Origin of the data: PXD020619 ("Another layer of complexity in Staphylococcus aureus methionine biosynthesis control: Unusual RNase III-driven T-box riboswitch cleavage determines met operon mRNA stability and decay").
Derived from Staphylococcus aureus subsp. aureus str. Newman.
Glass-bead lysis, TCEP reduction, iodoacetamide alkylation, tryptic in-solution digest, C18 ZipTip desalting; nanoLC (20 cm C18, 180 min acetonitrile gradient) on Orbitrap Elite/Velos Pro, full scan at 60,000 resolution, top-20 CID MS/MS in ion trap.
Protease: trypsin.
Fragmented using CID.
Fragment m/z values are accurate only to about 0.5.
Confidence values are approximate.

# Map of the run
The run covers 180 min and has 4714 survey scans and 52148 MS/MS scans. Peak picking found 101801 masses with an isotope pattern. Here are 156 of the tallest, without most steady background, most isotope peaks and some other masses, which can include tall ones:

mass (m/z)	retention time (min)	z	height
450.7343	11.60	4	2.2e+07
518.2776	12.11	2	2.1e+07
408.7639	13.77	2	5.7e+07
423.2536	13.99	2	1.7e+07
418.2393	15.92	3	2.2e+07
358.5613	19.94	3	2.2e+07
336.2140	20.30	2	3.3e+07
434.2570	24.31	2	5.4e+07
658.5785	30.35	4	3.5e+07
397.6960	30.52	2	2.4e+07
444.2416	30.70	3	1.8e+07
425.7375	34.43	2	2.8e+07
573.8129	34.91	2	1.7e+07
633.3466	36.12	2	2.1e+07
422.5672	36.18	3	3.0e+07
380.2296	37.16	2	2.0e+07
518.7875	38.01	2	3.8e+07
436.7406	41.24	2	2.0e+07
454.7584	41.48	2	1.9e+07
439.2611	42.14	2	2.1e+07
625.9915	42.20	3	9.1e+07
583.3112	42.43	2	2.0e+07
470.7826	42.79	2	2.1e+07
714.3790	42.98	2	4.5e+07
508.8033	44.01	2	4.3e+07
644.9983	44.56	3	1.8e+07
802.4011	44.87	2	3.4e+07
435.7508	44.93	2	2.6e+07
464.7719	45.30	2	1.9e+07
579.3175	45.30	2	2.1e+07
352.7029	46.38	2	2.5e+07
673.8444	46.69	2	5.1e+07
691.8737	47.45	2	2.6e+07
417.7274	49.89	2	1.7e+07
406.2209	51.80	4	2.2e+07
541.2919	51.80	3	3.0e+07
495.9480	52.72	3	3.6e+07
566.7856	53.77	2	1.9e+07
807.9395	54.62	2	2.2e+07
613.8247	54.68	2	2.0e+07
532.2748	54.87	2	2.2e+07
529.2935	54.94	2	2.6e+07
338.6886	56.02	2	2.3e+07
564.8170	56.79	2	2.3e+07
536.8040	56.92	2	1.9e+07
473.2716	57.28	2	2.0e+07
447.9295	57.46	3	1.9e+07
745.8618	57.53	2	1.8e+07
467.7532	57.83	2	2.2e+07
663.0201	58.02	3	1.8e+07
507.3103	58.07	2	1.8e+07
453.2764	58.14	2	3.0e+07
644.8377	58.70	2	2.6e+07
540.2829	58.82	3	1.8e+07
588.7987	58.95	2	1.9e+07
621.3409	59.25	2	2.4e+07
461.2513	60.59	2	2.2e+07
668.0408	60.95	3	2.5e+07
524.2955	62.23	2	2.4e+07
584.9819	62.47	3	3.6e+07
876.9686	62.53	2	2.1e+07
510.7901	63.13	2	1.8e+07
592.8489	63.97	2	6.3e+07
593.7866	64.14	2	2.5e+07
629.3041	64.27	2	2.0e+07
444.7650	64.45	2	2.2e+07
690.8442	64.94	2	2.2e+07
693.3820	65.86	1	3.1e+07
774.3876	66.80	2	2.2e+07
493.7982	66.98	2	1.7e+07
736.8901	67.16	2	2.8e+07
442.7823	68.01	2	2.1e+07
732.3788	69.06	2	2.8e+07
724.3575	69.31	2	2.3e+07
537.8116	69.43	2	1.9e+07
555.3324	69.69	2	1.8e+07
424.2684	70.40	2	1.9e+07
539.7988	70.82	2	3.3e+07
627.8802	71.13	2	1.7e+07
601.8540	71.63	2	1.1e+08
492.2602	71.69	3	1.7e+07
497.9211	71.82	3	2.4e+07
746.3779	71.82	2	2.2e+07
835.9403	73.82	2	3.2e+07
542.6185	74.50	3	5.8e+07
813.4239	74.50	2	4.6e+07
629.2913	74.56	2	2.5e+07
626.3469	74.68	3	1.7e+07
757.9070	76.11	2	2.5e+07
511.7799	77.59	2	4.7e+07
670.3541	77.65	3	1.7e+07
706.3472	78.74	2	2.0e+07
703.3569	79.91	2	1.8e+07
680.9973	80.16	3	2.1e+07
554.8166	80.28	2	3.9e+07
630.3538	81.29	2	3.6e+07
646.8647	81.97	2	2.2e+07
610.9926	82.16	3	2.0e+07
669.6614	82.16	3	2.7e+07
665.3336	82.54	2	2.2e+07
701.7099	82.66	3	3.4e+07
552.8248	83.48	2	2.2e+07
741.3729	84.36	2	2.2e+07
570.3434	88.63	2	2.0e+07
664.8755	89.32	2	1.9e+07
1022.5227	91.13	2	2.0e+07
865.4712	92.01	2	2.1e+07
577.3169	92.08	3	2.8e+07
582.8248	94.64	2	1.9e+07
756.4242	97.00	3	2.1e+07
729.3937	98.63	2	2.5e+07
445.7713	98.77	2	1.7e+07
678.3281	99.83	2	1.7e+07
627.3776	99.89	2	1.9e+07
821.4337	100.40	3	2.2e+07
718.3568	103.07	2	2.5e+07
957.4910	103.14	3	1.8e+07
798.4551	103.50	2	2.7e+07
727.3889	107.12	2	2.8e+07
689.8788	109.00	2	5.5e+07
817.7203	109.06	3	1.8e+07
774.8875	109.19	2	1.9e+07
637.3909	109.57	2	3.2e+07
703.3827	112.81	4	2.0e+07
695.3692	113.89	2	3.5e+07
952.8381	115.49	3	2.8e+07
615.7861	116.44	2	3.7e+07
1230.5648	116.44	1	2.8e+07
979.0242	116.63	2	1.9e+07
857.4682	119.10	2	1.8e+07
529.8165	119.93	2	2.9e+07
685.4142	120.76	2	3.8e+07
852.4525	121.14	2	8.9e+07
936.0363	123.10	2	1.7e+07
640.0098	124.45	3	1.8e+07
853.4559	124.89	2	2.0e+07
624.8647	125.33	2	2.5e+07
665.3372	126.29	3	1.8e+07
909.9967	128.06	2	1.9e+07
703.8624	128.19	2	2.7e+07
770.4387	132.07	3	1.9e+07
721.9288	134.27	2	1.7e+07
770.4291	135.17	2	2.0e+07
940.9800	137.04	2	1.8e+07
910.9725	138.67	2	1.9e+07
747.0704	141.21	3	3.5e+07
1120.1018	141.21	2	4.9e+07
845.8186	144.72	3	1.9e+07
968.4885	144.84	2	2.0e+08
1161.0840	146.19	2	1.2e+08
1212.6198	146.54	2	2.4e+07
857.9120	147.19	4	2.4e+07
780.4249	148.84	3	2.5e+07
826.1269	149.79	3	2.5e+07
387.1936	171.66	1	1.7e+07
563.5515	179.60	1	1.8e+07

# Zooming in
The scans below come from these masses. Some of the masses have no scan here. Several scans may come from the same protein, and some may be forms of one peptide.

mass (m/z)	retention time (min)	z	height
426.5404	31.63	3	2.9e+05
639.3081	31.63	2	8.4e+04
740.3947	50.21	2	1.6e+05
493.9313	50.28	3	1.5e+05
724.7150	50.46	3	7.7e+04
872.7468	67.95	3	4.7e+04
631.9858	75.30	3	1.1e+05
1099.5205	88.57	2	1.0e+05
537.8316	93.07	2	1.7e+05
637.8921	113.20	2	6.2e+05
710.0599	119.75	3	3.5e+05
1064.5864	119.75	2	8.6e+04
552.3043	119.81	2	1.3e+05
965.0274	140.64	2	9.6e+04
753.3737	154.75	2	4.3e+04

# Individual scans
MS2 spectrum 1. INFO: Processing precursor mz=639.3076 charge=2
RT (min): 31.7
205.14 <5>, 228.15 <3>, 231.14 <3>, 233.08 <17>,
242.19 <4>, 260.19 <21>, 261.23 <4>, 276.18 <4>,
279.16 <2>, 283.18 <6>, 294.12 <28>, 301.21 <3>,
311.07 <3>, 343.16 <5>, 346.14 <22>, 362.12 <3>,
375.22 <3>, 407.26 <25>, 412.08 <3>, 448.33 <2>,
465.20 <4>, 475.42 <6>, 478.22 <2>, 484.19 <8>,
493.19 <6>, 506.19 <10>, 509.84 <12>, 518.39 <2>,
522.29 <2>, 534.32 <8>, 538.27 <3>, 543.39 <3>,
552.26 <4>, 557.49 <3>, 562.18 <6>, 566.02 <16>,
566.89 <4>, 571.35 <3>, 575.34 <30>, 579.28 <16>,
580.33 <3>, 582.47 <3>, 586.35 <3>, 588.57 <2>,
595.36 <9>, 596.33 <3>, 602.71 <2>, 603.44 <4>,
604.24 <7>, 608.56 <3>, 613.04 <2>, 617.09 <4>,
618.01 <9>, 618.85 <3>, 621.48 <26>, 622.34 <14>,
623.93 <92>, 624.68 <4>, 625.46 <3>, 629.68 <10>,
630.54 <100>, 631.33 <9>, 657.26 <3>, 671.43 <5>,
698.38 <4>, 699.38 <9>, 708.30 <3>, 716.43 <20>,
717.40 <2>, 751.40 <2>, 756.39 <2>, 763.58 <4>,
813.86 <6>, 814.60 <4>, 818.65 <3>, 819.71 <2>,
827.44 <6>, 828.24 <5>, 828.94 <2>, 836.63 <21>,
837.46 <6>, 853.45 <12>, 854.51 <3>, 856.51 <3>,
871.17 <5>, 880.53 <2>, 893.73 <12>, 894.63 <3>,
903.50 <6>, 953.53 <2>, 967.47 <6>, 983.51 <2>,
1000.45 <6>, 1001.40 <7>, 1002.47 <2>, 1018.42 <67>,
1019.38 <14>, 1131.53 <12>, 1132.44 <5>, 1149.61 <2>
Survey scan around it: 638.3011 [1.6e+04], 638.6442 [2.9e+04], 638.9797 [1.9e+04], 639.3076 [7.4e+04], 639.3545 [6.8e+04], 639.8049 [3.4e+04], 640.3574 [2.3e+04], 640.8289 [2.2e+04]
Annotated peaks: 260.19 -> y2 | 375.22 -> y3 | 522.29 -> y4 | 579.28 -> y5 | 716.43 -> y6 | 853.45 -> y7 | 967.47 -> y8 | 566.02 -> y9^2+ | 311.07 -> b2 | 562.18 -> b4 | 756.39 -> b6 | 903.50 -> b7 | 1018.42 -> b8 | 509.84 -> b8^2+ | 1131.53 -> b9 | 242.19 -> y2-H2O | 698.38 -> y6-H2O | 294.12 -> b2-NH3 | 407.26 -> b3-H2O | 1000.45 -> b8-H2O | 1001.40 -> b8-NH3 | 283.18 -> a2 | 534.32 -> a4 | 699.38 -> b5 or y6-NH3 | 630.54 -> prec-H2O^2+ | 580.33 -> y5 iso1 | 717.40 -> y6 iso1 | 854.51 -> y7 iso1 | 1002.47 -> b8-NH3 iso1 | 1019.38 -> b8 iso1 | 1132.44 -> b9 iso1
Best match: FYNHHGFDLK, 99%
From: Monofunctional glycosyltransferase (mgt, A6QI56)

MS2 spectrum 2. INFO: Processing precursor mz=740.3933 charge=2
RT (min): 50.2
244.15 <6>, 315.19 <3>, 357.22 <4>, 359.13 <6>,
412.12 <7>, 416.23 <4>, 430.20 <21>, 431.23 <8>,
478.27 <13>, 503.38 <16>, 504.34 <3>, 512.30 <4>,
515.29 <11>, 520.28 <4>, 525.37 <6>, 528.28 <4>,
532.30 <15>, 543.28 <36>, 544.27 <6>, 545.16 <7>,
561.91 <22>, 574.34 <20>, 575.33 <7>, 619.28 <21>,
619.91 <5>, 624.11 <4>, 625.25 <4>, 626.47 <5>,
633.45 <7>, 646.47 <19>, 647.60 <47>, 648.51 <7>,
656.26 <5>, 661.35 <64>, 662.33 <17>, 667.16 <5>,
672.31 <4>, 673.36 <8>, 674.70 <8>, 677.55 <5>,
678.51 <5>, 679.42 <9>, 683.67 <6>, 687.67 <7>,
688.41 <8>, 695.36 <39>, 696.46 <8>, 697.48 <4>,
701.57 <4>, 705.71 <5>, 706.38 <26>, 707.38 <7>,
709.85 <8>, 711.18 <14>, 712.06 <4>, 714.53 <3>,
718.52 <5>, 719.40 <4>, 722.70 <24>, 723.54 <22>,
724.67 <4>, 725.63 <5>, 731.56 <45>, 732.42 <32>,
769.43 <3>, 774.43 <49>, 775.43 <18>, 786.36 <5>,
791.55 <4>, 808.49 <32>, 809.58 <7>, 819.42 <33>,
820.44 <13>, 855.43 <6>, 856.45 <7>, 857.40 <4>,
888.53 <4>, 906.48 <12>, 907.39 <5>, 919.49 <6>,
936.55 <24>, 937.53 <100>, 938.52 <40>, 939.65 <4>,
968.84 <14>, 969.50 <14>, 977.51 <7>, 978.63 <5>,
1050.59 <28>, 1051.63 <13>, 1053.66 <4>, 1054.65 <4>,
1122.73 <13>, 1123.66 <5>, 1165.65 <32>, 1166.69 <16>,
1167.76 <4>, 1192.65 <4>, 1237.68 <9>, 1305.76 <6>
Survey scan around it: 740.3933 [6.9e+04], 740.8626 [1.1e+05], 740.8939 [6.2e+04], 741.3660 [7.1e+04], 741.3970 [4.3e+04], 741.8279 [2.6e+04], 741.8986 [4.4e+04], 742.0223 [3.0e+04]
Annotated peaks: 416.23 -> y3 | 503.38 -> y4 | 574.34 -> y5 | 661.35 -> y6 | 774.43 -> y7 | 937.53 -> y8 | 1050.59 -> y9 | 1165.65 -> y10 | 647.60 -> y11^2+ | 315.19 -> b3 | 430.20 -> b4 | 543.28 -> b5 | 706.38 -> b6 | 819.42 -> b7 | 906.48 -> b8 | 977.51 -> b9 | 1192.65 -> b11 | 1305.76 -> b12 | 919.49 -> y8-H2O | 412.12 -> b4-H2O | 525.37 -> b5-H2O | 688.41 -> b6-H2O | 888.53 -> b8-H2O | 515.29 -> a5 | 731.56 -> prec-H2O^2+ | 431.23 -> b4 iso1 | 504.34 -> y4 iso1 | 544.27 -> b5 iso1 | 575.33 -> y5 iso1 | 662.33 -> y6 iso1 | 707.38 -> b6 iso1 | 775.43 -> y7 iso1 | 820.44 -> b7 iso1 | 907.39 -> b8 iso1 | 938.52 -> y8 iso1 | 978.63 -> b9 iso1 | 1051.63 -> y9 iso1 | 1166.69 -> y10 iso1
Best match: GEKDIYISASQIR, 99%
From: Transcription termination factor Rho (rho, A0A0H3KHZ8)

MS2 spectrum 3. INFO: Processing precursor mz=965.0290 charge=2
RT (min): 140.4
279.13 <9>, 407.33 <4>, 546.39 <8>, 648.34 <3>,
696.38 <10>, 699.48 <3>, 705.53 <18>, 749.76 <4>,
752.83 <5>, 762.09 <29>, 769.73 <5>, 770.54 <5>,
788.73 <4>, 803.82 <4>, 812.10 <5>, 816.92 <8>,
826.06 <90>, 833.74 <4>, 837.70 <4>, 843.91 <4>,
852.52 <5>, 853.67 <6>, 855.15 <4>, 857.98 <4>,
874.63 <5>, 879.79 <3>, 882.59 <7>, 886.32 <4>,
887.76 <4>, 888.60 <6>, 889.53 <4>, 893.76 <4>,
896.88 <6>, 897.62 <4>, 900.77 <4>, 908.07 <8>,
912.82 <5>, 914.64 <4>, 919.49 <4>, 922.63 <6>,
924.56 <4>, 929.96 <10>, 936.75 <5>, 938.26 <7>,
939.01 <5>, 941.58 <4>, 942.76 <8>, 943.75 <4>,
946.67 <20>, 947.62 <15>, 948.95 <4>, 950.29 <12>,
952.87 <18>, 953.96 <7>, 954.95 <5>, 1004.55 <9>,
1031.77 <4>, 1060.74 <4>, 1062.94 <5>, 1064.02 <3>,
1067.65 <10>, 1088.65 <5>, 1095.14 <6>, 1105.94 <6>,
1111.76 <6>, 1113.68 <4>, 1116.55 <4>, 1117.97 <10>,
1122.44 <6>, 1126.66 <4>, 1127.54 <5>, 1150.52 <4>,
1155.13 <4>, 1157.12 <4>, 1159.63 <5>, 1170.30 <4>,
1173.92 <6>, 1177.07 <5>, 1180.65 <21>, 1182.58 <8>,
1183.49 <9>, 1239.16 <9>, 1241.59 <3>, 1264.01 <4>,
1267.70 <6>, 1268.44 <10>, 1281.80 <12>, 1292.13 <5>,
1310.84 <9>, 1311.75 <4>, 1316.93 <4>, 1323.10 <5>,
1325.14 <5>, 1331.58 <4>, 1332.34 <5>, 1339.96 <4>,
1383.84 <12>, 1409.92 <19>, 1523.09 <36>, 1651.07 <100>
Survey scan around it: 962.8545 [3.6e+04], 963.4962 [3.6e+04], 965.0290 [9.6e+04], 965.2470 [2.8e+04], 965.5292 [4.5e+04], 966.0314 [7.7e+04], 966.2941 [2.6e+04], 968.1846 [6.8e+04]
Annotated peaks: 279.13 -> y2 | 407.33 -> y3 | 648.34 -> y5 | 1383.84 -> y12 | 546.39 -> b4 | 853.67 -> b7 | 952.87 -> b8 | 1067.65 -> b9 | 1180.65 -> b10 | 1281.80 -> b11 | 1409.92 -> b12 | 705.53 -> b12^2+ | 1523.09 -> b13 | 1651.07 -> b14 | 826.06 -> b14^2+ | 953.96 -> b8 iso1
Best match: LEFRPPLVDITQLQPY, 99%
From: o-succinylbenzoate synthase (menC, A0A0H3KH80)

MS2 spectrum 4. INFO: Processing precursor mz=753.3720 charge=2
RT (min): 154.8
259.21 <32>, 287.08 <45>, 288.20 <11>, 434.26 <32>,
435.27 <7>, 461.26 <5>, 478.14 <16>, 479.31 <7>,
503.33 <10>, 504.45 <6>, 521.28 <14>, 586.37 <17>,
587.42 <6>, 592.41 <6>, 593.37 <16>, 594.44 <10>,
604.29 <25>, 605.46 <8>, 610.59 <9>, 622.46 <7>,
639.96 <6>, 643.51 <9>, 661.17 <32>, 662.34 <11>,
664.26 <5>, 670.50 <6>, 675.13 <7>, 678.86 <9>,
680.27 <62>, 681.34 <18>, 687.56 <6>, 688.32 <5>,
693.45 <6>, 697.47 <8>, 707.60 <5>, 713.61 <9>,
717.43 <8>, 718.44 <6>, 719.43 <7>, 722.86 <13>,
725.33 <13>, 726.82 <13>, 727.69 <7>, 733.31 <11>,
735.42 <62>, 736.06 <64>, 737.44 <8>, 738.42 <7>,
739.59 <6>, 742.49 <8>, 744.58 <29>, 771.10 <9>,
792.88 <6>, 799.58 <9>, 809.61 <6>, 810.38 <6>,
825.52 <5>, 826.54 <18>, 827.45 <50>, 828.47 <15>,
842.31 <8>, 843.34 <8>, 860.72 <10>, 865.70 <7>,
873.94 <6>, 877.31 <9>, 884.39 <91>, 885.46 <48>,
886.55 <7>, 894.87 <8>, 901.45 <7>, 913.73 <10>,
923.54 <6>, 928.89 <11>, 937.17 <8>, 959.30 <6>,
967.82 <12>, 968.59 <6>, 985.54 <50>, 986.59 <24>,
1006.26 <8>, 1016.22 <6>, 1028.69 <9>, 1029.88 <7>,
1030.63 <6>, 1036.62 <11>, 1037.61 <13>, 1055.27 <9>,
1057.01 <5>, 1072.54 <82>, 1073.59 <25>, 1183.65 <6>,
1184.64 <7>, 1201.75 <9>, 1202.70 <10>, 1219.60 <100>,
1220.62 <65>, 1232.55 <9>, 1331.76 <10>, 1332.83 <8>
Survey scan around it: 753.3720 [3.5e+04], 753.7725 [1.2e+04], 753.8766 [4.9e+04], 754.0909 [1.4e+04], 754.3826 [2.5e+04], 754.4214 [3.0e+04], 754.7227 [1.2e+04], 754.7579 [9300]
Annotated peaks: 593.37 -> y5 | 680.27 -> y6 | 827.45 -> y7 | 884.39 -> y8 | 985.54 -> y9 | 1072.54 -> y10 | 1219.60 -> y11 | 610.59 -> y11^2+ | 287.08 -> b2 | 434.26 -> b3 | 521.28 -> b4 | 622.46 -> b5 | 826.54 -> b7 | 1232.55 -> b11 | 1331.76 -> b12 | 461.26 -> y4-NH3 | 810.38 -> y7-NH3 | 503.33 -> b4-H2O | 604.29 -> b5-H2O | 259.21 -> a2 | 744.58 -> prec-H2O^2+ | 435.27 -> b3 iso1 | 605.46 -> b5-H2O iso1 | 681.34 -> y6 iso1 | 828.47 -> y7 iso1 | 885.46 -> y8 iso1 | 986.59 -> y9 iso1 | 1073.59 -> y10 iso1 | 1220.62 -> y11 iso1 | 1332.83 -> b12 iso1
Best match: [Delta:H(2)C(2)]-IFFSTGFSDGFVR, 75%
From: Phage PVL protein (NWMN_0281, A0A0H3K616), if the peptide is right

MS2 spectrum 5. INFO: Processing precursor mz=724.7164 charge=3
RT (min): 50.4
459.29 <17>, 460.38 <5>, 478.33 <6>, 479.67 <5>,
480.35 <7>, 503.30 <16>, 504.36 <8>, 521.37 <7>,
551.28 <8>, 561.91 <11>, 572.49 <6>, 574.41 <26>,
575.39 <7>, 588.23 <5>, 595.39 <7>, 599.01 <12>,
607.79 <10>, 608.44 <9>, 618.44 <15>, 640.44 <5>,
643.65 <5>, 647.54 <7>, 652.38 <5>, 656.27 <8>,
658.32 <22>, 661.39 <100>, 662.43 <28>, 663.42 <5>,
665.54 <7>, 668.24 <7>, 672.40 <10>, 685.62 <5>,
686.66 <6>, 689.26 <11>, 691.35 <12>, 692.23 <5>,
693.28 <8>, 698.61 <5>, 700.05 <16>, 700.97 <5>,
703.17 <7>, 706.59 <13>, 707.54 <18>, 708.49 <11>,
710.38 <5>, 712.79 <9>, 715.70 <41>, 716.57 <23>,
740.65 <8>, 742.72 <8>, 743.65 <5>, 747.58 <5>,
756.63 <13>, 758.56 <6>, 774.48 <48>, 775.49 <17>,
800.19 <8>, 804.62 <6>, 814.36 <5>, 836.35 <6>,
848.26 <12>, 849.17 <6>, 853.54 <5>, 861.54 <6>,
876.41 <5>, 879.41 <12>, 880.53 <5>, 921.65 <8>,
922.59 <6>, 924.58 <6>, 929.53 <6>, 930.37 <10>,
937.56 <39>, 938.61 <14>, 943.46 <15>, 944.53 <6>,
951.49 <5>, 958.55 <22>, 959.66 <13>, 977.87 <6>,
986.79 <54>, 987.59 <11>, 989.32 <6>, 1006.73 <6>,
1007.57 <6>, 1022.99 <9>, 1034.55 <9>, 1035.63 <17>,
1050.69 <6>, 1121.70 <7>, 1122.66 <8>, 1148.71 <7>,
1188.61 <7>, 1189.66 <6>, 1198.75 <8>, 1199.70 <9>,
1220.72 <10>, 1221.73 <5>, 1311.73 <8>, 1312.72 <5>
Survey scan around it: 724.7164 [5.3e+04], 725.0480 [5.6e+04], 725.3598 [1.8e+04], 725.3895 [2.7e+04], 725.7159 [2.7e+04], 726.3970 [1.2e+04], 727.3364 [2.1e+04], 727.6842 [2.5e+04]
Against scan 2, this peptide measures about 692.36 Da heavier. The peaks in common include that scan's y4, y5, y6, y7, y8, y9 and y11^2+. Moved by the same mass: scan 2's b4 to 1122.66 (b10 here).
Annotated peaks: 503.30 -> y4 | 574.41 -> y5 | 661.39 -> y6 | 774.48 -> y7 | 937.56 -> y8 | 1050.69 -> y9 | 647.54 -> y11^2+ | 804.62 -> y14^2+ | 848.26 -> y15^2+ | 929.53 -> y16^2+ | 986.79 -> y17^2+ | 658.32 -> y17^3+ | 478.33 -> b4 | 879.41 -> b8 | 1122.66 -> b10 | 561.91 -> b10^2+ | 618.44 -> b11^2+ | 700.05 -> b12^2+ | 756.63 -> b13^2+ | 800.19 -> b14^2+ | 943.46 -> b17^2+ | 575.39 -> y5 iso1 | 662.43 -> y6 iso1 | 775.49 -> y7 iso1 | 880.53 -> b8 iso1 | 938.61 -> y8 iso1
Best match: TVNYSKGEKDIYISASQIR, 99%
From: Transcription termination factor Rho (rho, A0A0H3KHZ8)

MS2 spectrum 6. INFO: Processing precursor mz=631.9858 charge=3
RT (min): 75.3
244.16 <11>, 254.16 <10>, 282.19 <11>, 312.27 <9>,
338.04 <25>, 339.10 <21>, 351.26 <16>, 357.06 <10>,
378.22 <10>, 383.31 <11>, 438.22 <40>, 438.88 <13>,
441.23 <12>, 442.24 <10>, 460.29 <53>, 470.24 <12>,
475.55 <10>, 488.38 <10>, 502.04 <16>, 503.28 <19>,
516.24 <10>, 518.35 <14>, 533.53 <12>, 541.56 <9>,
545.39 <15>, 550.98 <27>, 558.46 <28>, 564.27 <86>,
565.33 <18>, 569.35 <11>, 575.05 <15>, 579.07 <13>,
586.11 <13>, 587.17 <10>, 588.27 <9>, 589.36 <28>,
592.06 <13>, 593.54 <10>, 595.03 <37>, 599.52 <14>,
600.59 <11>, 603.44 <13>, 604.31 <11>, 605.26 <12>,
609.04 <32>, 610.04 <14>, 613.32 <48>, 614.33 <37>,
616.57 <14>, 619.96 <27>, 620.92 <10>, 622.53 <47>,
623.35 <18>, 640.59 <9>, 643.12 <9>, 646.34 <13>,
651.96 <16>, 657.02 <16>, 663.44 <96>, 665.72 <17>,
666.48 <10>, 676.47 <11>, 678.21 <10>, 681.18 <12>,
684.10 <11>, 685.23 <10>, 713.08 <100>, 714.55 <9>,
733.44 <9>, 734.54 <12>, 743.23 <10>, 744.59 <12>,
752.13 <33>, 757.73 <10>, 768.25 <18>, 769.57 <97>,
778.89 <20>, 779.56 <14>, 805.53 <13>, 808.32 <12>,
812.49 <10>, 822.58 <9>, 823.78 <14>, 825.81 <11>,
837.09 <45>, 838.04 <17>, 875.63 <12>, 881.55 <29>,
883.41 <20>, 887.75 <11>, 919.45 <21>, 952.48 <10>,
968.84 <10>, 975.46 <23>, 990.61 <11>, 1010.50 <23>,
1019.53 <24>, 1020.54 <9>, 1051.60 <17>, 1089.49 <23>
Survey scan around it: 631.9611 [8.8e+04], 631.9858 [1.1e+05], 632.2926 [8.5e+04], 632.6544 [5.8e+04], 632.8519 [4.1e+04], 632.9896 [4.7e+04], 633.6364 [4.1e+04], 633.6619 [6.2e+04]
Annotated peaks: 338.04 -> y2 | 564.27 -> y4 | 438.22 -> y7^2+ | 1089.49 -> y9 | 595.03 -> y10^2+ | 663.44 -> y11^2+ | 713.08 -> y12^2+ | 769.57 -> y13^2+ | 883.41 -> y15^2+ | 613.32 -> y16^3+ | 244.16 -> b3 | 357.06 -> b4 | 470.24 -> b5 | 569.35 -> b6 | 805.53 -> b8 | 1019.53 -> b10 | 714.55 -> b14^2+ | 778.89 -> b15^2+ | 565.33 -> y4 iso1 | 1020.54 -> b10 iso1
Best match: GADLLVHVVDSSHPEYR, 99%
From: GTPase HflX (hflX, A0A0H3KCH9)

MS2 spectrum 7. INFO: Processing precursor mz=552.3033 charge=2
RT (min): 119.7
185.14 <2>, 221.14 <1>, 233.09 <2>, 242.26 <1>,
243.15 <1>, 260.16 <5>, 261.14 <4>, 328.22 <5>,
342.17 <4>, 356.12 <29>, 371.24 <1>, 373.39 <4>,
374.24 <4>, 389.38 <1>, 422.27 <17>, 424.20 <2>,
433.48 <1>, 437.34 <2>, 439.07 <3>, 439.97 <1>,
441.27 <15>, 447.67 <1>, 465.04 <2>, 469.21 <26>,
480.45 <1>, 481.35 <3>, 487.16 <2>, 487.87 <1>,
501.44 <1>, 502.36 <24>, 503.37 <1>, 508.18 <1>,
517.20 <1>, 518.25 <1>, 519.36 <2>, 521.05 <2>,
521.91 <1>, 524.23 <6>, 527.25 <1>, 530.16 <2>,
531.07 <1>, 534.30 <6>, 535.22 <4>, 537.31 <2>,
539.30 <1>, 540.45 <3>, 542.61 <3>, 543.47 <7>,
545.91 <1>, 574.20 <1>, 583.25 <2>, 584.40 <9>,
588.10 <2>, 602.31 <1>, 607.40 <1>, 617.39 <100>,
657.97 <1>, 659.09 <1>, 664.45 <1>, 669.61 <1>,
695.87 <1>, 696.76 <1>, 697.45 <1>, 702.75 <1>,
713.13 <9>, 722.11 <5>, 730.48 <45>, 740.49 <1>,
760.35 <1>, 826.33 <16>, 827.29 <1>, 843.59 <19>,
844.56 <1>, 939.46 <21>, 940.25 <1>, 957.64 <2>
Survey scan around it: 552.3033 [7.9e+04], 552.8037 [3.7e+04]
Annotated peaks: 260.16 -> y2 | 373.39 -> y3 | 502.36 -> y4 | 617.39 -> y5 | 730.48 -> y6 | 843.59 -> y7 | 422.27 -> y7^2+ | 261.14 -> b2 | 374.24 -> b3 | 356.12 -> b3-H2O | 469.21 -> b4-H2O | 584.40 -> b5-H2O | 826.33 -> b7-H2O | 939.46 -> b8-H2O | 233.09 -> a2 | 543.47 -> prec-H2O^2+ | 503.37 -> y4 iso1 | 827.29 -> b7-H2O iso1 | 844.56 -> y7 iso1
Best match: EMLLDELIK, 99%
From: Phage PVL protein (NWMN_0281, A0A0H3K616)

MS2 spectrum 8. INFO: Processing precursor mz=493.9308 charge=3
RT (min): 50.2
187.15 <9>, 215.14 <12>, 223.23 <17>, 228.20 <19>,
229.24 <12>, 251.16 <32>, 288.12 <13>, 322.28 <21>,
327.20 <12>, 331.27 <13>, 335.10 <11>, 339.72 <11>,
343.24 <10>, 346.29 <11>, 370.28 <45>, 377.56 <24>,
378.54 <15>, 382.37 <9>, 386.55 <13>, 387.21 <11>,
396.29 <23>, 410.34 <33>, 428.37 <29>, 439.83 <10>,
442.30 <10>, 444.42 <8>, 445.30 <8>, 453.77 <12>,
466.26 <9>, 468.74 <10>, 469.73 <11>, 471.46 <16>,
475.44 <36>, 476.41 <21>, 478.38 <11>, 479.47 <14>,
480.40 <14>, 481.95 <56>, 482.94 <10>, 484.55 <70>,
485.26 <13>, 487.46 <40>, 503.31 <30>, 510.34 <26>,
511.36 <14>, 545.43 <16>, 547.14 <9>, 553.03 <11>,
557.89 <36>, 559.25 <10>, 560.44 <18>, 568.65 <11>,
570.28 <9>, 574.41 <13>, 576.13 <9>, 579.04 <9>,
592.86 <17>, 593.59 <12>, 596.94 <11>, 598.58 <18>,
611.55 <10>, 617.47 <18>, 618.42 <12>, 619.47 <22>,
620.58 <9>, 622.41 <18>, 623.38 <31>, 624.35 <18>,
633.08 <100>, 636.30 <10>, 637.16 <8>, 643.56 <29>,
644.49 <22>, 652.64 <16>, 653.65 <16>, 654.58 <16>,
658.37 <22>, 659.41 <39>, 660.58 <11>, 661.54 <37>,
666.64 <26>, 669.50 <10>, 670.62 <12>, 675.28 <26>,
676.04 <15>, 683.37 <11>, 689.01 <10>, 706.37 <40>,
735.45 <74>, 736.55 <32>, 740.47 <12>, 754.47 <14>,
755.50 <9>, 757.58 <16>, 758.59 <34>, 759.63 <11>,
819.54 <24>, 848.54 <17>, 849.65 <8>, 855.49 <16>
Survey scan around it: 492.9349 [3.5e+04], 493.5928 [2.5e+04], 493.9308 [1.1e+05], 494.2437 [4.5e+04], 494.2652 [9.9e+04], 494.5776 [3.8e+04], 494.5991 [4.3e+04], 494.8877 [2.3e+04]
Same neutral mass as scan 2, at another charge and at about the same time. Shared peaks include that scan's b6, b7, y4, y5 and y6.
Annotated peaks: 503.31 -> y4 | 574.41 -> y5 | 661.54 -> y6 | 331.27 -> y6^2+ | 187.15 -> b2 | 706.37 -> b6 | 819.54 -> b7 | 410.34 -> b7^2+ | 453.77 -> b8^2+ | 596.94 -> b11^2+ | 653.65 -> b12^2+
Best match: GEKDIYISASQIR, 98%
From: Transcription termination factor Rho (rho, A0A0H3KHZ8)

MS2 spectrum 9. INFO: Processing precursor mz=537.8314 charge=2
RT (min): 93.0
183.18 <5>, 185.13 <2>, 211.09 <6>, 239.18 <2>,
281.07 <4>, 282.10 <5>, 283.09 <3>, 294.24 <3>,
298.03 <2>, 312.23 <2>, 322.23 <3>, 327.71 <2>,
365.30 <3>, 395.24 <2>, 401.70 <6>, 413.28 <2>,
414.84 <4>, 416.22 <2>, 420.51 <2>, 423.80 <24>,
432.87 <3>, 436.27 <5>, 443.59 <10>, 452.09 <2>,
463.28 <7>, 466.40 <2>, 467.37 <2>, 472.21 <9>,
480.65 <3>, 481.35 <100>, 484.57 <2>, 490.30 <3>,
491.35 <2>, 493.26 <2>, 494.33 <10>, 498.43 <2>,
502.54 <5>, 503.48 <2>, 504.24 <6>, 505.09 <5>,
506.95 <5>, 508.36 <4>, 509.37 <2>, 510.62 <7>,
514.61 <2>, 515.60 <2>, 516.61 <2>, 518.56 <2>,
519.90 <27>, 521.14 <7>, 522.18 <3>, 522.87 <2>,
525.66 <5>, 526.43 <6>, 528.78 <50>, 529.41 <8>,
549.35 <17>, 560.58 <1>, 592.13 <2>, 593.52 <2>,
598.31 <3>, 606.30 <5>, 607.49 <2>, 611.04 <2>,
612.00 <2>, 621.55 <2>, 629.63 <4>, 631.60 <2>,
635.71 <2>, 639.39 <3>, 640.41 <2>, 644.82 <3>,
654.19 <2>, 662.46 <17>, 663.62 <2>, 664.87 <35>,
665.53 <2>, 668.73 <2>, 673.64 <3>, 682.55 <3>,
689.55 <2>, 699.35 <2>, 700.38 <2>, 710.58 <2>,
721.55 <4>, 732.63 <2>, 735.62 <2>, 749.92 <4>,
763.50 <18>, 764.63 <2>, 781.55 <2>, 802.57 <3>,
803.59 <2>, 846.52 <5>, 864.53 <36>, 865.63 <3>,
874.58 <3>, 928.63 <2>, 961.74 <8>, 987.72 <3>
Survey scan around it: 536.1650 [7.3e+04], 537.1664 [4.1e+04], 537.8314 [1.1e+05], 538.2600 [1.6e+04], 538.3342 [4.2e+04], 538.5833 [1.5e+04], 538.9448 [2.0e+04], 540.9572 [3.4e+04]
Annotated peaks: 365.30 -> y3 | 436.27 -> y4 | 549.35 -> y5 | 662.46 -> y6 | 763.50 -> y7 | 864.53 -> y8 | 481.35 -> y9^2+ | 211.09 -> b2 | 312.23 -> b3 | 413.28 -> b4 | 526.43 -> b5 | 639.39 -> b6 | 846.52 -> y8-H2O | 423.80 -> y8-H2O^2+ | 472.21 -> y9-H2O^2+ | 395.24 -> b4-H2O | 508.36 -> b5-H2O | 183.18 -> a2 | 528.78 -> prec-H2O^2+ | 663.62 -> y6 iso1 | 764.63 -> y7 iso1 | 865.63 -> y8 iso1
Best match: LPTTLIAAFK, 99%
From: GTPase HflX (hflX, A0A0H3KCH9)

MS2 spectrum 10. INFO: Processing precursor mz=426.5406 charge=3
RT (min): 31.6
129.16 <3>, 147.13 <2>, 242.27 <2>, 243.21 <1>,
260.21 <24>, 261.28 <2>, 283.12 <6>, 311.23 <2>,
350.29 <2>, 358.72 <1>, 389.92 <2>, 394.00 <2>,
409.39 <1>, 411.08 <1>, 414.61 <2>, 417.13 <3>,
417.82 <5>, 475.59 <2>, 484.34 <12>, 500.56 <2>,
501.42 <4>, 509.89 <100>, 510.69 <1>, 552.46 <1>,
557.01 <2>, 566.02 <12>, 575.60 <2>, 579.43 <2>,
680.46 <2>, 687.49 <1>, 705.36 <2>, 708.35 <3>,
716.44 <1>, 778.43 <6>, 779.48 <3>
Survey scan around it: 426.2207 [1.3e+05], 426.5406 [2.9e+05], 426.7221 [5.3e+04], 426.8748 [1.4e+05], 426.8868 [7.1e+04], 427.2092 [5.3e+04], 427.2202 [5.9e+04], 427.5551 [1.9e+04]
Same neutral mass as scan 1, in a different charge state and at about the same time. Shared peaks include scan 1's b8^2+, y2, y6 and y9^2+.
Annotated peaks: 147.13 -> y1 | 260.21 -> y2 | 716.44 -> y6 | 484.34 -> y8^2+ | 566.02 -> y9^2+ | 509.89 -> b8^2+ | 129.16 -> y1-H2O | 242.27 -> y2-H2O | 283.12 -> a2
Best match: FYNHHGFDLK, 99%
From: Monofunctional glycosyltransferase (mgt, A6QI56)

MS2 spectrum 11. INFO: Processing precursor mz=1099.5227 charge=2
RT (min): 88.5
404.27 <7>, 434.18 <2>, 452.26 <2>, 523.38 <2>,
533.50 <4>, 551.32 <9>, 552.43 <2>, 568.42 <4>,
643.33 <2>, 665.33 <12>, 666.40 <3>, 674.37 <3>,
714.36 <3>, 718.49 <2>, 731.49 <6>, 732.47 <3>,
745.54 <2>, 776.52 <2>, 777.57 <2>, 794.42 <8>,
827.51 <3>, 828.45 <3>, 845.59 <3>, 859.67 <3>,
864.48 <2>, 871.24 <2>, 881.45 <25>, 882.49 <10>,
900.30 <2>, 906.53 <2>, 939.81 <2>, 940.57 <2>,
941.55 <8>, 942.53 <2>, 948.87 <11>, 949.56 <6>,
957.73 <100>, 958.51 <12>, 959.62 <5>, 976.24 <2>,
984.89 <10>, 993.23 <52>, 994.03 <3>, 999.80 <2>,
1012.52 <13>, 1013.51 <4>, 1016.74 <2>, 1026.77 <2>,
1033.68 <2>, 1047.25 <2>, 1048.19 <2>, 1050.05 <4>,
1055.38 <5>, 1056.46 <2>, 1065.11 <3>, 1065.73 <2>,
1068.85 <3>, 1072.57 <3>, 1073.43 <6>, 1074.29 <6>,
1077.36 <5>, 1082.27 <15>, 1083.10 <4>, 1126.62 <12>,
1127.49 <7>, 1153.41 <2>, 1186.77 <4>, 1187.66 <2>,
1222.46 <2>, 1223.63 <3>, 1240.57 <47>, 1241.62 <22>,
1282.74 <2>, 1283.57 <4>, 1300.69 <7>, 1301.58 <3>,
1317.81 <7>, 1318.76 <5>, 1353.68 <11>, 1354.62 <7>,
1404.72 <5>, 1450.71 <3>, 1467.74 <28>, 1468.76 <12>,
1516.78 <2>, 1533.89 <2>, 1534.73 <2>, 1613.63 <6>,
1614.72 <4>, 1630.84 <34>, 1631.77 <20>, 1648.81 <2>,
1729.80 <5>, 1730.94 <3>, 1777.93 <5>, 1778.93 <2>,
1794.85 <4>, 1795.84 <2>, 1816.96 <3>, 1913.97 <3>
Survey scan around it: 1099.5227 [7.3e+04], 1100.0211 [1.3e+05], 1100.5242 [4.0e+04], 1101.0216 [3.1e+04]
Annotated peaks: 404.27 -> y3 | 665.33 -> y5 | 794.42 -> y6 | 881.45 -> y7 | 1012.52 -> y8 | 1126.62 -> y9 | 1240.57 -> y10 | 1353.68 -> y11 | 1467.74 -> y12 | 1630.84 -> y13 | 1729.80 -> y14 | 1816.96 -> y15 | 1913.97 -> y16 | 957.73 -> y16^2+ | 993.23 -> y17^2+ | 1050.05 -> y18^2+ | 568.42 -> b6 | 731.49 -> b7 | 845.59 -> b8 | 1072.57 -> b10 | 1186.77 -> b11 | 1317.81 -> b12 | 1404.72 -> b13 | 1794.85 -> b16 | 1223.63 -> y10-NH3 | 1450.71 -> y12-NH3 | 452.26 -> b5-NH3 | 714.36 -> b7-NH3 | 827.51 -> b8-H2O | 941.55 -> b9-NH3 | 1300.69 -> b12-NH3 | 1777.93 -> b16-NH3 | 551.32 -> y4 or b6-NH3 | 666.40 -> y5 iso1 | 732.47 -> b7 iso1 | 882.49 -> y7 iso1 | 942.53 -> b9-NH3 iso1 | 1013.51 -> y8 iso1 | 1127.49 -> y9 iso1 | 1187.66 -> b11 iso1 | 1241.62 -> y10 iso1 | 1301.58 -> b12-NH3 iso1 | 1318.76 -> b12 iso1 | 1354.62 -> y11 iso1 | 1468.76 -> y12 iso1 | 1631.77 -> y13 iso1 | 1730.94 -> y14 iso1 | 1778.93 -> b16-NH3 iso1 | 1795.84 -> b16 iso1
Best match: VNAPSVYNINNMSENFTQR, 99%
From: Monofunctional glycosyltransferase (mgt, A6QI56)

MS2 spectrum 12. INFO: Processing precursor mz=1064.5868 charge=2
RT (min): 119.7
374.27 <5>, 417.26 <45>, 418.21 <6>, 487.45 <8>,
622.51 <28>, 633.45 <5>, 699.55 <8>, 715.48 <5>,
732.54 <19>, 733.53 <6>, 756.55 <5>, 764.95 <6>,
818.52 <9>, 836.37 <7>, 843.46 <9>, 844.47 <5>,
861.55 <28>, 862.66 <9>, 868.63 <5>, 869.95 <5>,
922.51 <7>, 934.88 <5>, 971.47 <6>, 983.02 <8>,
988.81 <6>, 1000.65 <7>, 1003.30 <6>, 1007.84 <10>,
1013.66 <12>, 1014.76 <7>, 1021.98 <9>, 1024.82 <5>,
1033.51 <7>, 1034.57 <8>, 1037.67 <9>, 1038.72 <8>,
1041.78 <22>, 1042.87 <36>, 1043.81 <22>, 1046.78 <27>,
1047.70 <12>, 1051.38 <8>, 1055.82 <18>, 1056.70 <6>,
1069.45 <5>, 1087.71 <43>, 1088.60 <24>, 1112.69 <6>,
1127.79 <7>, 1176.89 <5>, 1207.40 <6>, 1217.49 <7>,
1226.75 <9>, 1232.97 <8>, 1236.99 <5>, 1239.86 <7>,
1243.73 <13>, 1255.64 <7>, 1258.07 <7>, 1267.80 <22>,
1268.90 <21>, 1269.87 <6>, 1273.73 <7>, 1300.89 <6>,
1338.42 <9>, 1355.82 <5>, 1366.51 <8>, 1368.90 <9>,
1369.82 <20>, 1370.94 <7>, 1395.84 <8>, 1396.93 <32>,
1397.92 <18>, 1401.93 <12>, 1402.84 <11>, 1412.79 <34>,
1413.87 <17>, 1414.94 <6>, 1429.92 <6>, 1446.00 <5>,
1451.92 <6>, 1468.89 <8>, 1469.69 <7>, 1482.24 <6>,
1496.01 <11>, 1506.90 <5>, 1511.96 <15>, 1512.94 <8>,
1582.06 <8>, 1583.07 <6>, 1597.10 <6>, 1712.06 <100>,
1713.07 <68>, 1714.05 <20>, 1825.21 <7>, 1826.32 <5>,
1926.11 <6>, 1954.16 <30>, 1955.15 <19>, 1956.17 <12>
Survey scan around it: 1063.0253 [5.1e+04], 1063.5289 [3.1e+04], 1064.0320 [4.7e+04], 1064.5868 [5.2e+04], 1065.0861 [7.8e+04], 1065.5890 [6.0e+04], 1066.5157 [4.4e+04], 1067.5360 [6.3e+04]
Annotated peaks: 417.26 -> y3 | 633.45 -> y5 | 732.54 -> y6 | 861.55 -> y7 | 1087.71 -> y9 | 1243.73 -> y10 | 622.51 -> y10^2+ | 1429.92 -> y12 | 764.95 -> y13^2+ | 374.27 -> b3 | 487.45 -> b4 | 699.55 -> b6 | 756.55 -> b7 | 1041.78 -> b9 | 1267.80 -> b11 | 1396.93 -> b12 | 1496.01 -> b13 | 1597.10 -> b14 | 1712.06 -> b15 | 1825.21 -> b16 | 1954.16 -> b17 | 843.46 -> y7-H2O | 1226.75 -> y10-NH3 | 1355.82 -> y11-NH3 | 1412.79 -> y12-NH3 | 868.63 -> b8-NH3 | 1024.82 -> b9-NH3 | 1239.86 -> a11 | 1368.90 -> a12 | 1055.82 -> prec-H2O^2+ | 418.21 -> y3 iso1 | 733.53 -> y6 iso1 | 862.66 -> y7 iso1 | 1088.60 -> y9 iso1 | 1268.90 -> b11 iso1 | 1397.92 -> b12 iso1 | 1413.87 -> y12-NH3 iso1 | 1713.07 -> b15 iso1 | 1826.32 -> b16 iso1 | 1955.15 -> b17 iso1
Best match: LFILLVGERPEEVTDLER, 99%
From: Transcription termination factor Rho (rho, A0A0H3KHZ8)

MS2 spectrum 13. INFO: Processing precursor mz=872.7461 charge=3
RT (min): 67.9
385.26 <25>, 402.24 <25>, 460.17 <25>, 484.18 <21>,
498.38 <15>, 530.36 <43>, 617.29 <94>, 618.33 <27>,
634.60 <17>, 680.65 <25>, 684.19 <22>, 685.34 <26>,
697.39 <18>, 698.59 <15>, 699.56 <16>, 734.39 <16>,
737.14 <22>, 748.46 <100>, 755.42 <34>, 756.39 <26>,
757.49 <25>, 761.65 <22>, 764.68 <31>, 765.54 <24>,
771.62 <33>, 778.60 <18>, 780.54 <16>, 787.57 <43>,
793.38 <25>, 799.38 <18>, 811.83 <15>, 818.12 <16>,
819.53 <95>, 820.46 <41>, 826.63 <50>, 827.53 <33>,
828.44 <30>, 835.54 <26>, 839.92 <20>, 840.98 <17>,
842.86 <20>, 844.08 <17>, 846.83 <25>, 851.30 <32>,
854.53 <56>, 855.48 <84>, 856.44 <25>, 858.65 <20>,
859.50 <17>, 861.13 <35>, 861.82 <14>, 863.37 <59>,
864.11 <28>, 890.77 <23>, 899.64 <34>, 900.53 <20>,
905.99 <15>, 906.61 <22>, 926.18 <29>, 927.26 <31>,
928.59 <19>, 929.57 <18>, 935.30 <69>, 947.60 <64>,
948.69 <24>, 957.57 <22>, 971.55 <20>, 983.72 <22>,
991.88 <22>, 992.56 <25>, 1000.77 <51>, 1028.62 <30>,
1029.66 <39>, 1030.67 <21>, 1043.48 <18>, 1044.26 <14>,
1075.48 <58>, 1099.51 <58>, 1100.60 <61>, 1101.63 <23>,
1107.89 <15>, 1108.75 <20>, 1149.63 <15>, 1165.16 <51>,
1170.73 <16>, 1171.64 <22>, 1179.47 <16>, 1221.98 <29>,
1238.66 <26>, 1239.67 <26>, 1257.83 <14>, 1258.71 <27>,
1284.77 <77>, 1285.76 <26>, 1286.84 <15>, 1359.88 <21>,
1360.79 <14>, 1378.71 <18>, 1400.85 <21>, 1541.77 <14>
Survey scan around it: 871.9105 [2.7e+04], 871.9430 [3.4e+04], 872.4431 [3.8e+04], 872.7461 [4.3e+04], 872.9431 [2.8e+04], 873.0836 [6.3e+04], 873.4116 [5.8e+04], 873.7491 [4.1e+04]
Annotated peaks: 402.24 -> y3 | 530.36 -> y4 | 617.29 -> y5 | 748.46 -> y6 | 819.53 -> y7 | 947.60 -> y8 | 1075.48 -> y9 | 1238.66 -> y10 | 684.19 -> y11^2+ | 734.39 -> y12^2+ | 1179.47 -> y19^2+ | 793.38 -> b6 | 906.61 -> b7 | 1149.63 -> b9 | 1378.71 -> b11 | 1541.77 -> b12 | 771.62 -> b12^2+ | 835.54 -> b13^2+ | 899.64 -> b14^2+ | 935.30 -> b15^2+ | 1000.77 -> b16^2+ | 1221.98 -> b20^2+ | 385.26 -> y3-NH3 | 498.38 -> b4-H2O | 826.63 -> b13-H2O^2+ | 618.33 -> y5 iso1 | 820.46 -> y7 iso1 | 948.69 -> y8 iso1 | 1239.67 -> y10 iso1
Best match: MKQQNYINETQYQQAMSQLNR, 99%
From: Monofunctional glycosyltransferase (mgt, A6QI56)

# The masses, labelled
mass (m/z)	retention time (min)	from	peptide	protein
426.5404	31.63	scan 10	FYNHHGFDLK	mgt
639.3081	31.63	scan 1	FYNHHGFDLK	mgt
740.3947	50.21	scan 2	GEKDIYISASQIR	rho
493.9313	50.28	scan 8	GEKDIYISASQIR	rho
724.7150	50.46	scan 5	TVNYSKGEKDIYISASQIR	rho
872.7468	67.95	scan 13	MKQQNYINETQYQQAMSQLNR	mgt
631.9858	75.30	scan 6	GADLLVHVVDSSHPEYR	hflX
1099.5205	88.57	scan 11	VNAPSVYNINNMSENFTQR	mgt
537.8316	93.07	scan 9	LPTTLIAAFK	hflX
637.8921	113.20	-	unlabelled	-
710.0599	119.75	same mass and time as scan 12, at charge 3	LFILLVGERPEEVTDLER	rho
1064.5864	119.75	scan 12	LFILLVGERPEEVTDLER	rho
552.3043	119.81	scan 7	EMLLDELIK	Phage PVL protein (A0A0H3K616)
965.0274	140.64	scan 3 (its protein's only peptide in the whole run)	LEFRPPLVDITQLQPY	menC (rests on one peptide)
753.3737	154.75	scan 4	[Delta:H(2)C(2)]-IFFSTGFSDGFVR (uncertain)	Phage PVL protein (A0A0H3K616), if the peptide is right

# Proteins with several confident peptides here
- Scans 1, 10, 11 and 13: 3 peptides of Monofunctional glycosyltransferase (mgt, A6QI56). These scans cover residues 104-113, 223-241 and 249-269 of its 269 residues.
- Scans 2, 5, 8 and 12: 3 peptides of Transcription termination factor Rho (rho, A0A0H3KHZ8). These scans cover residues 80-98 and 212-229 of its 438 residues.
- Scans 6 and 9: 2 peptides of GTPase HflX (hflX, A0A0H3KCH9). These scans cover residues 267-276 and 284-300 of its 412 residues.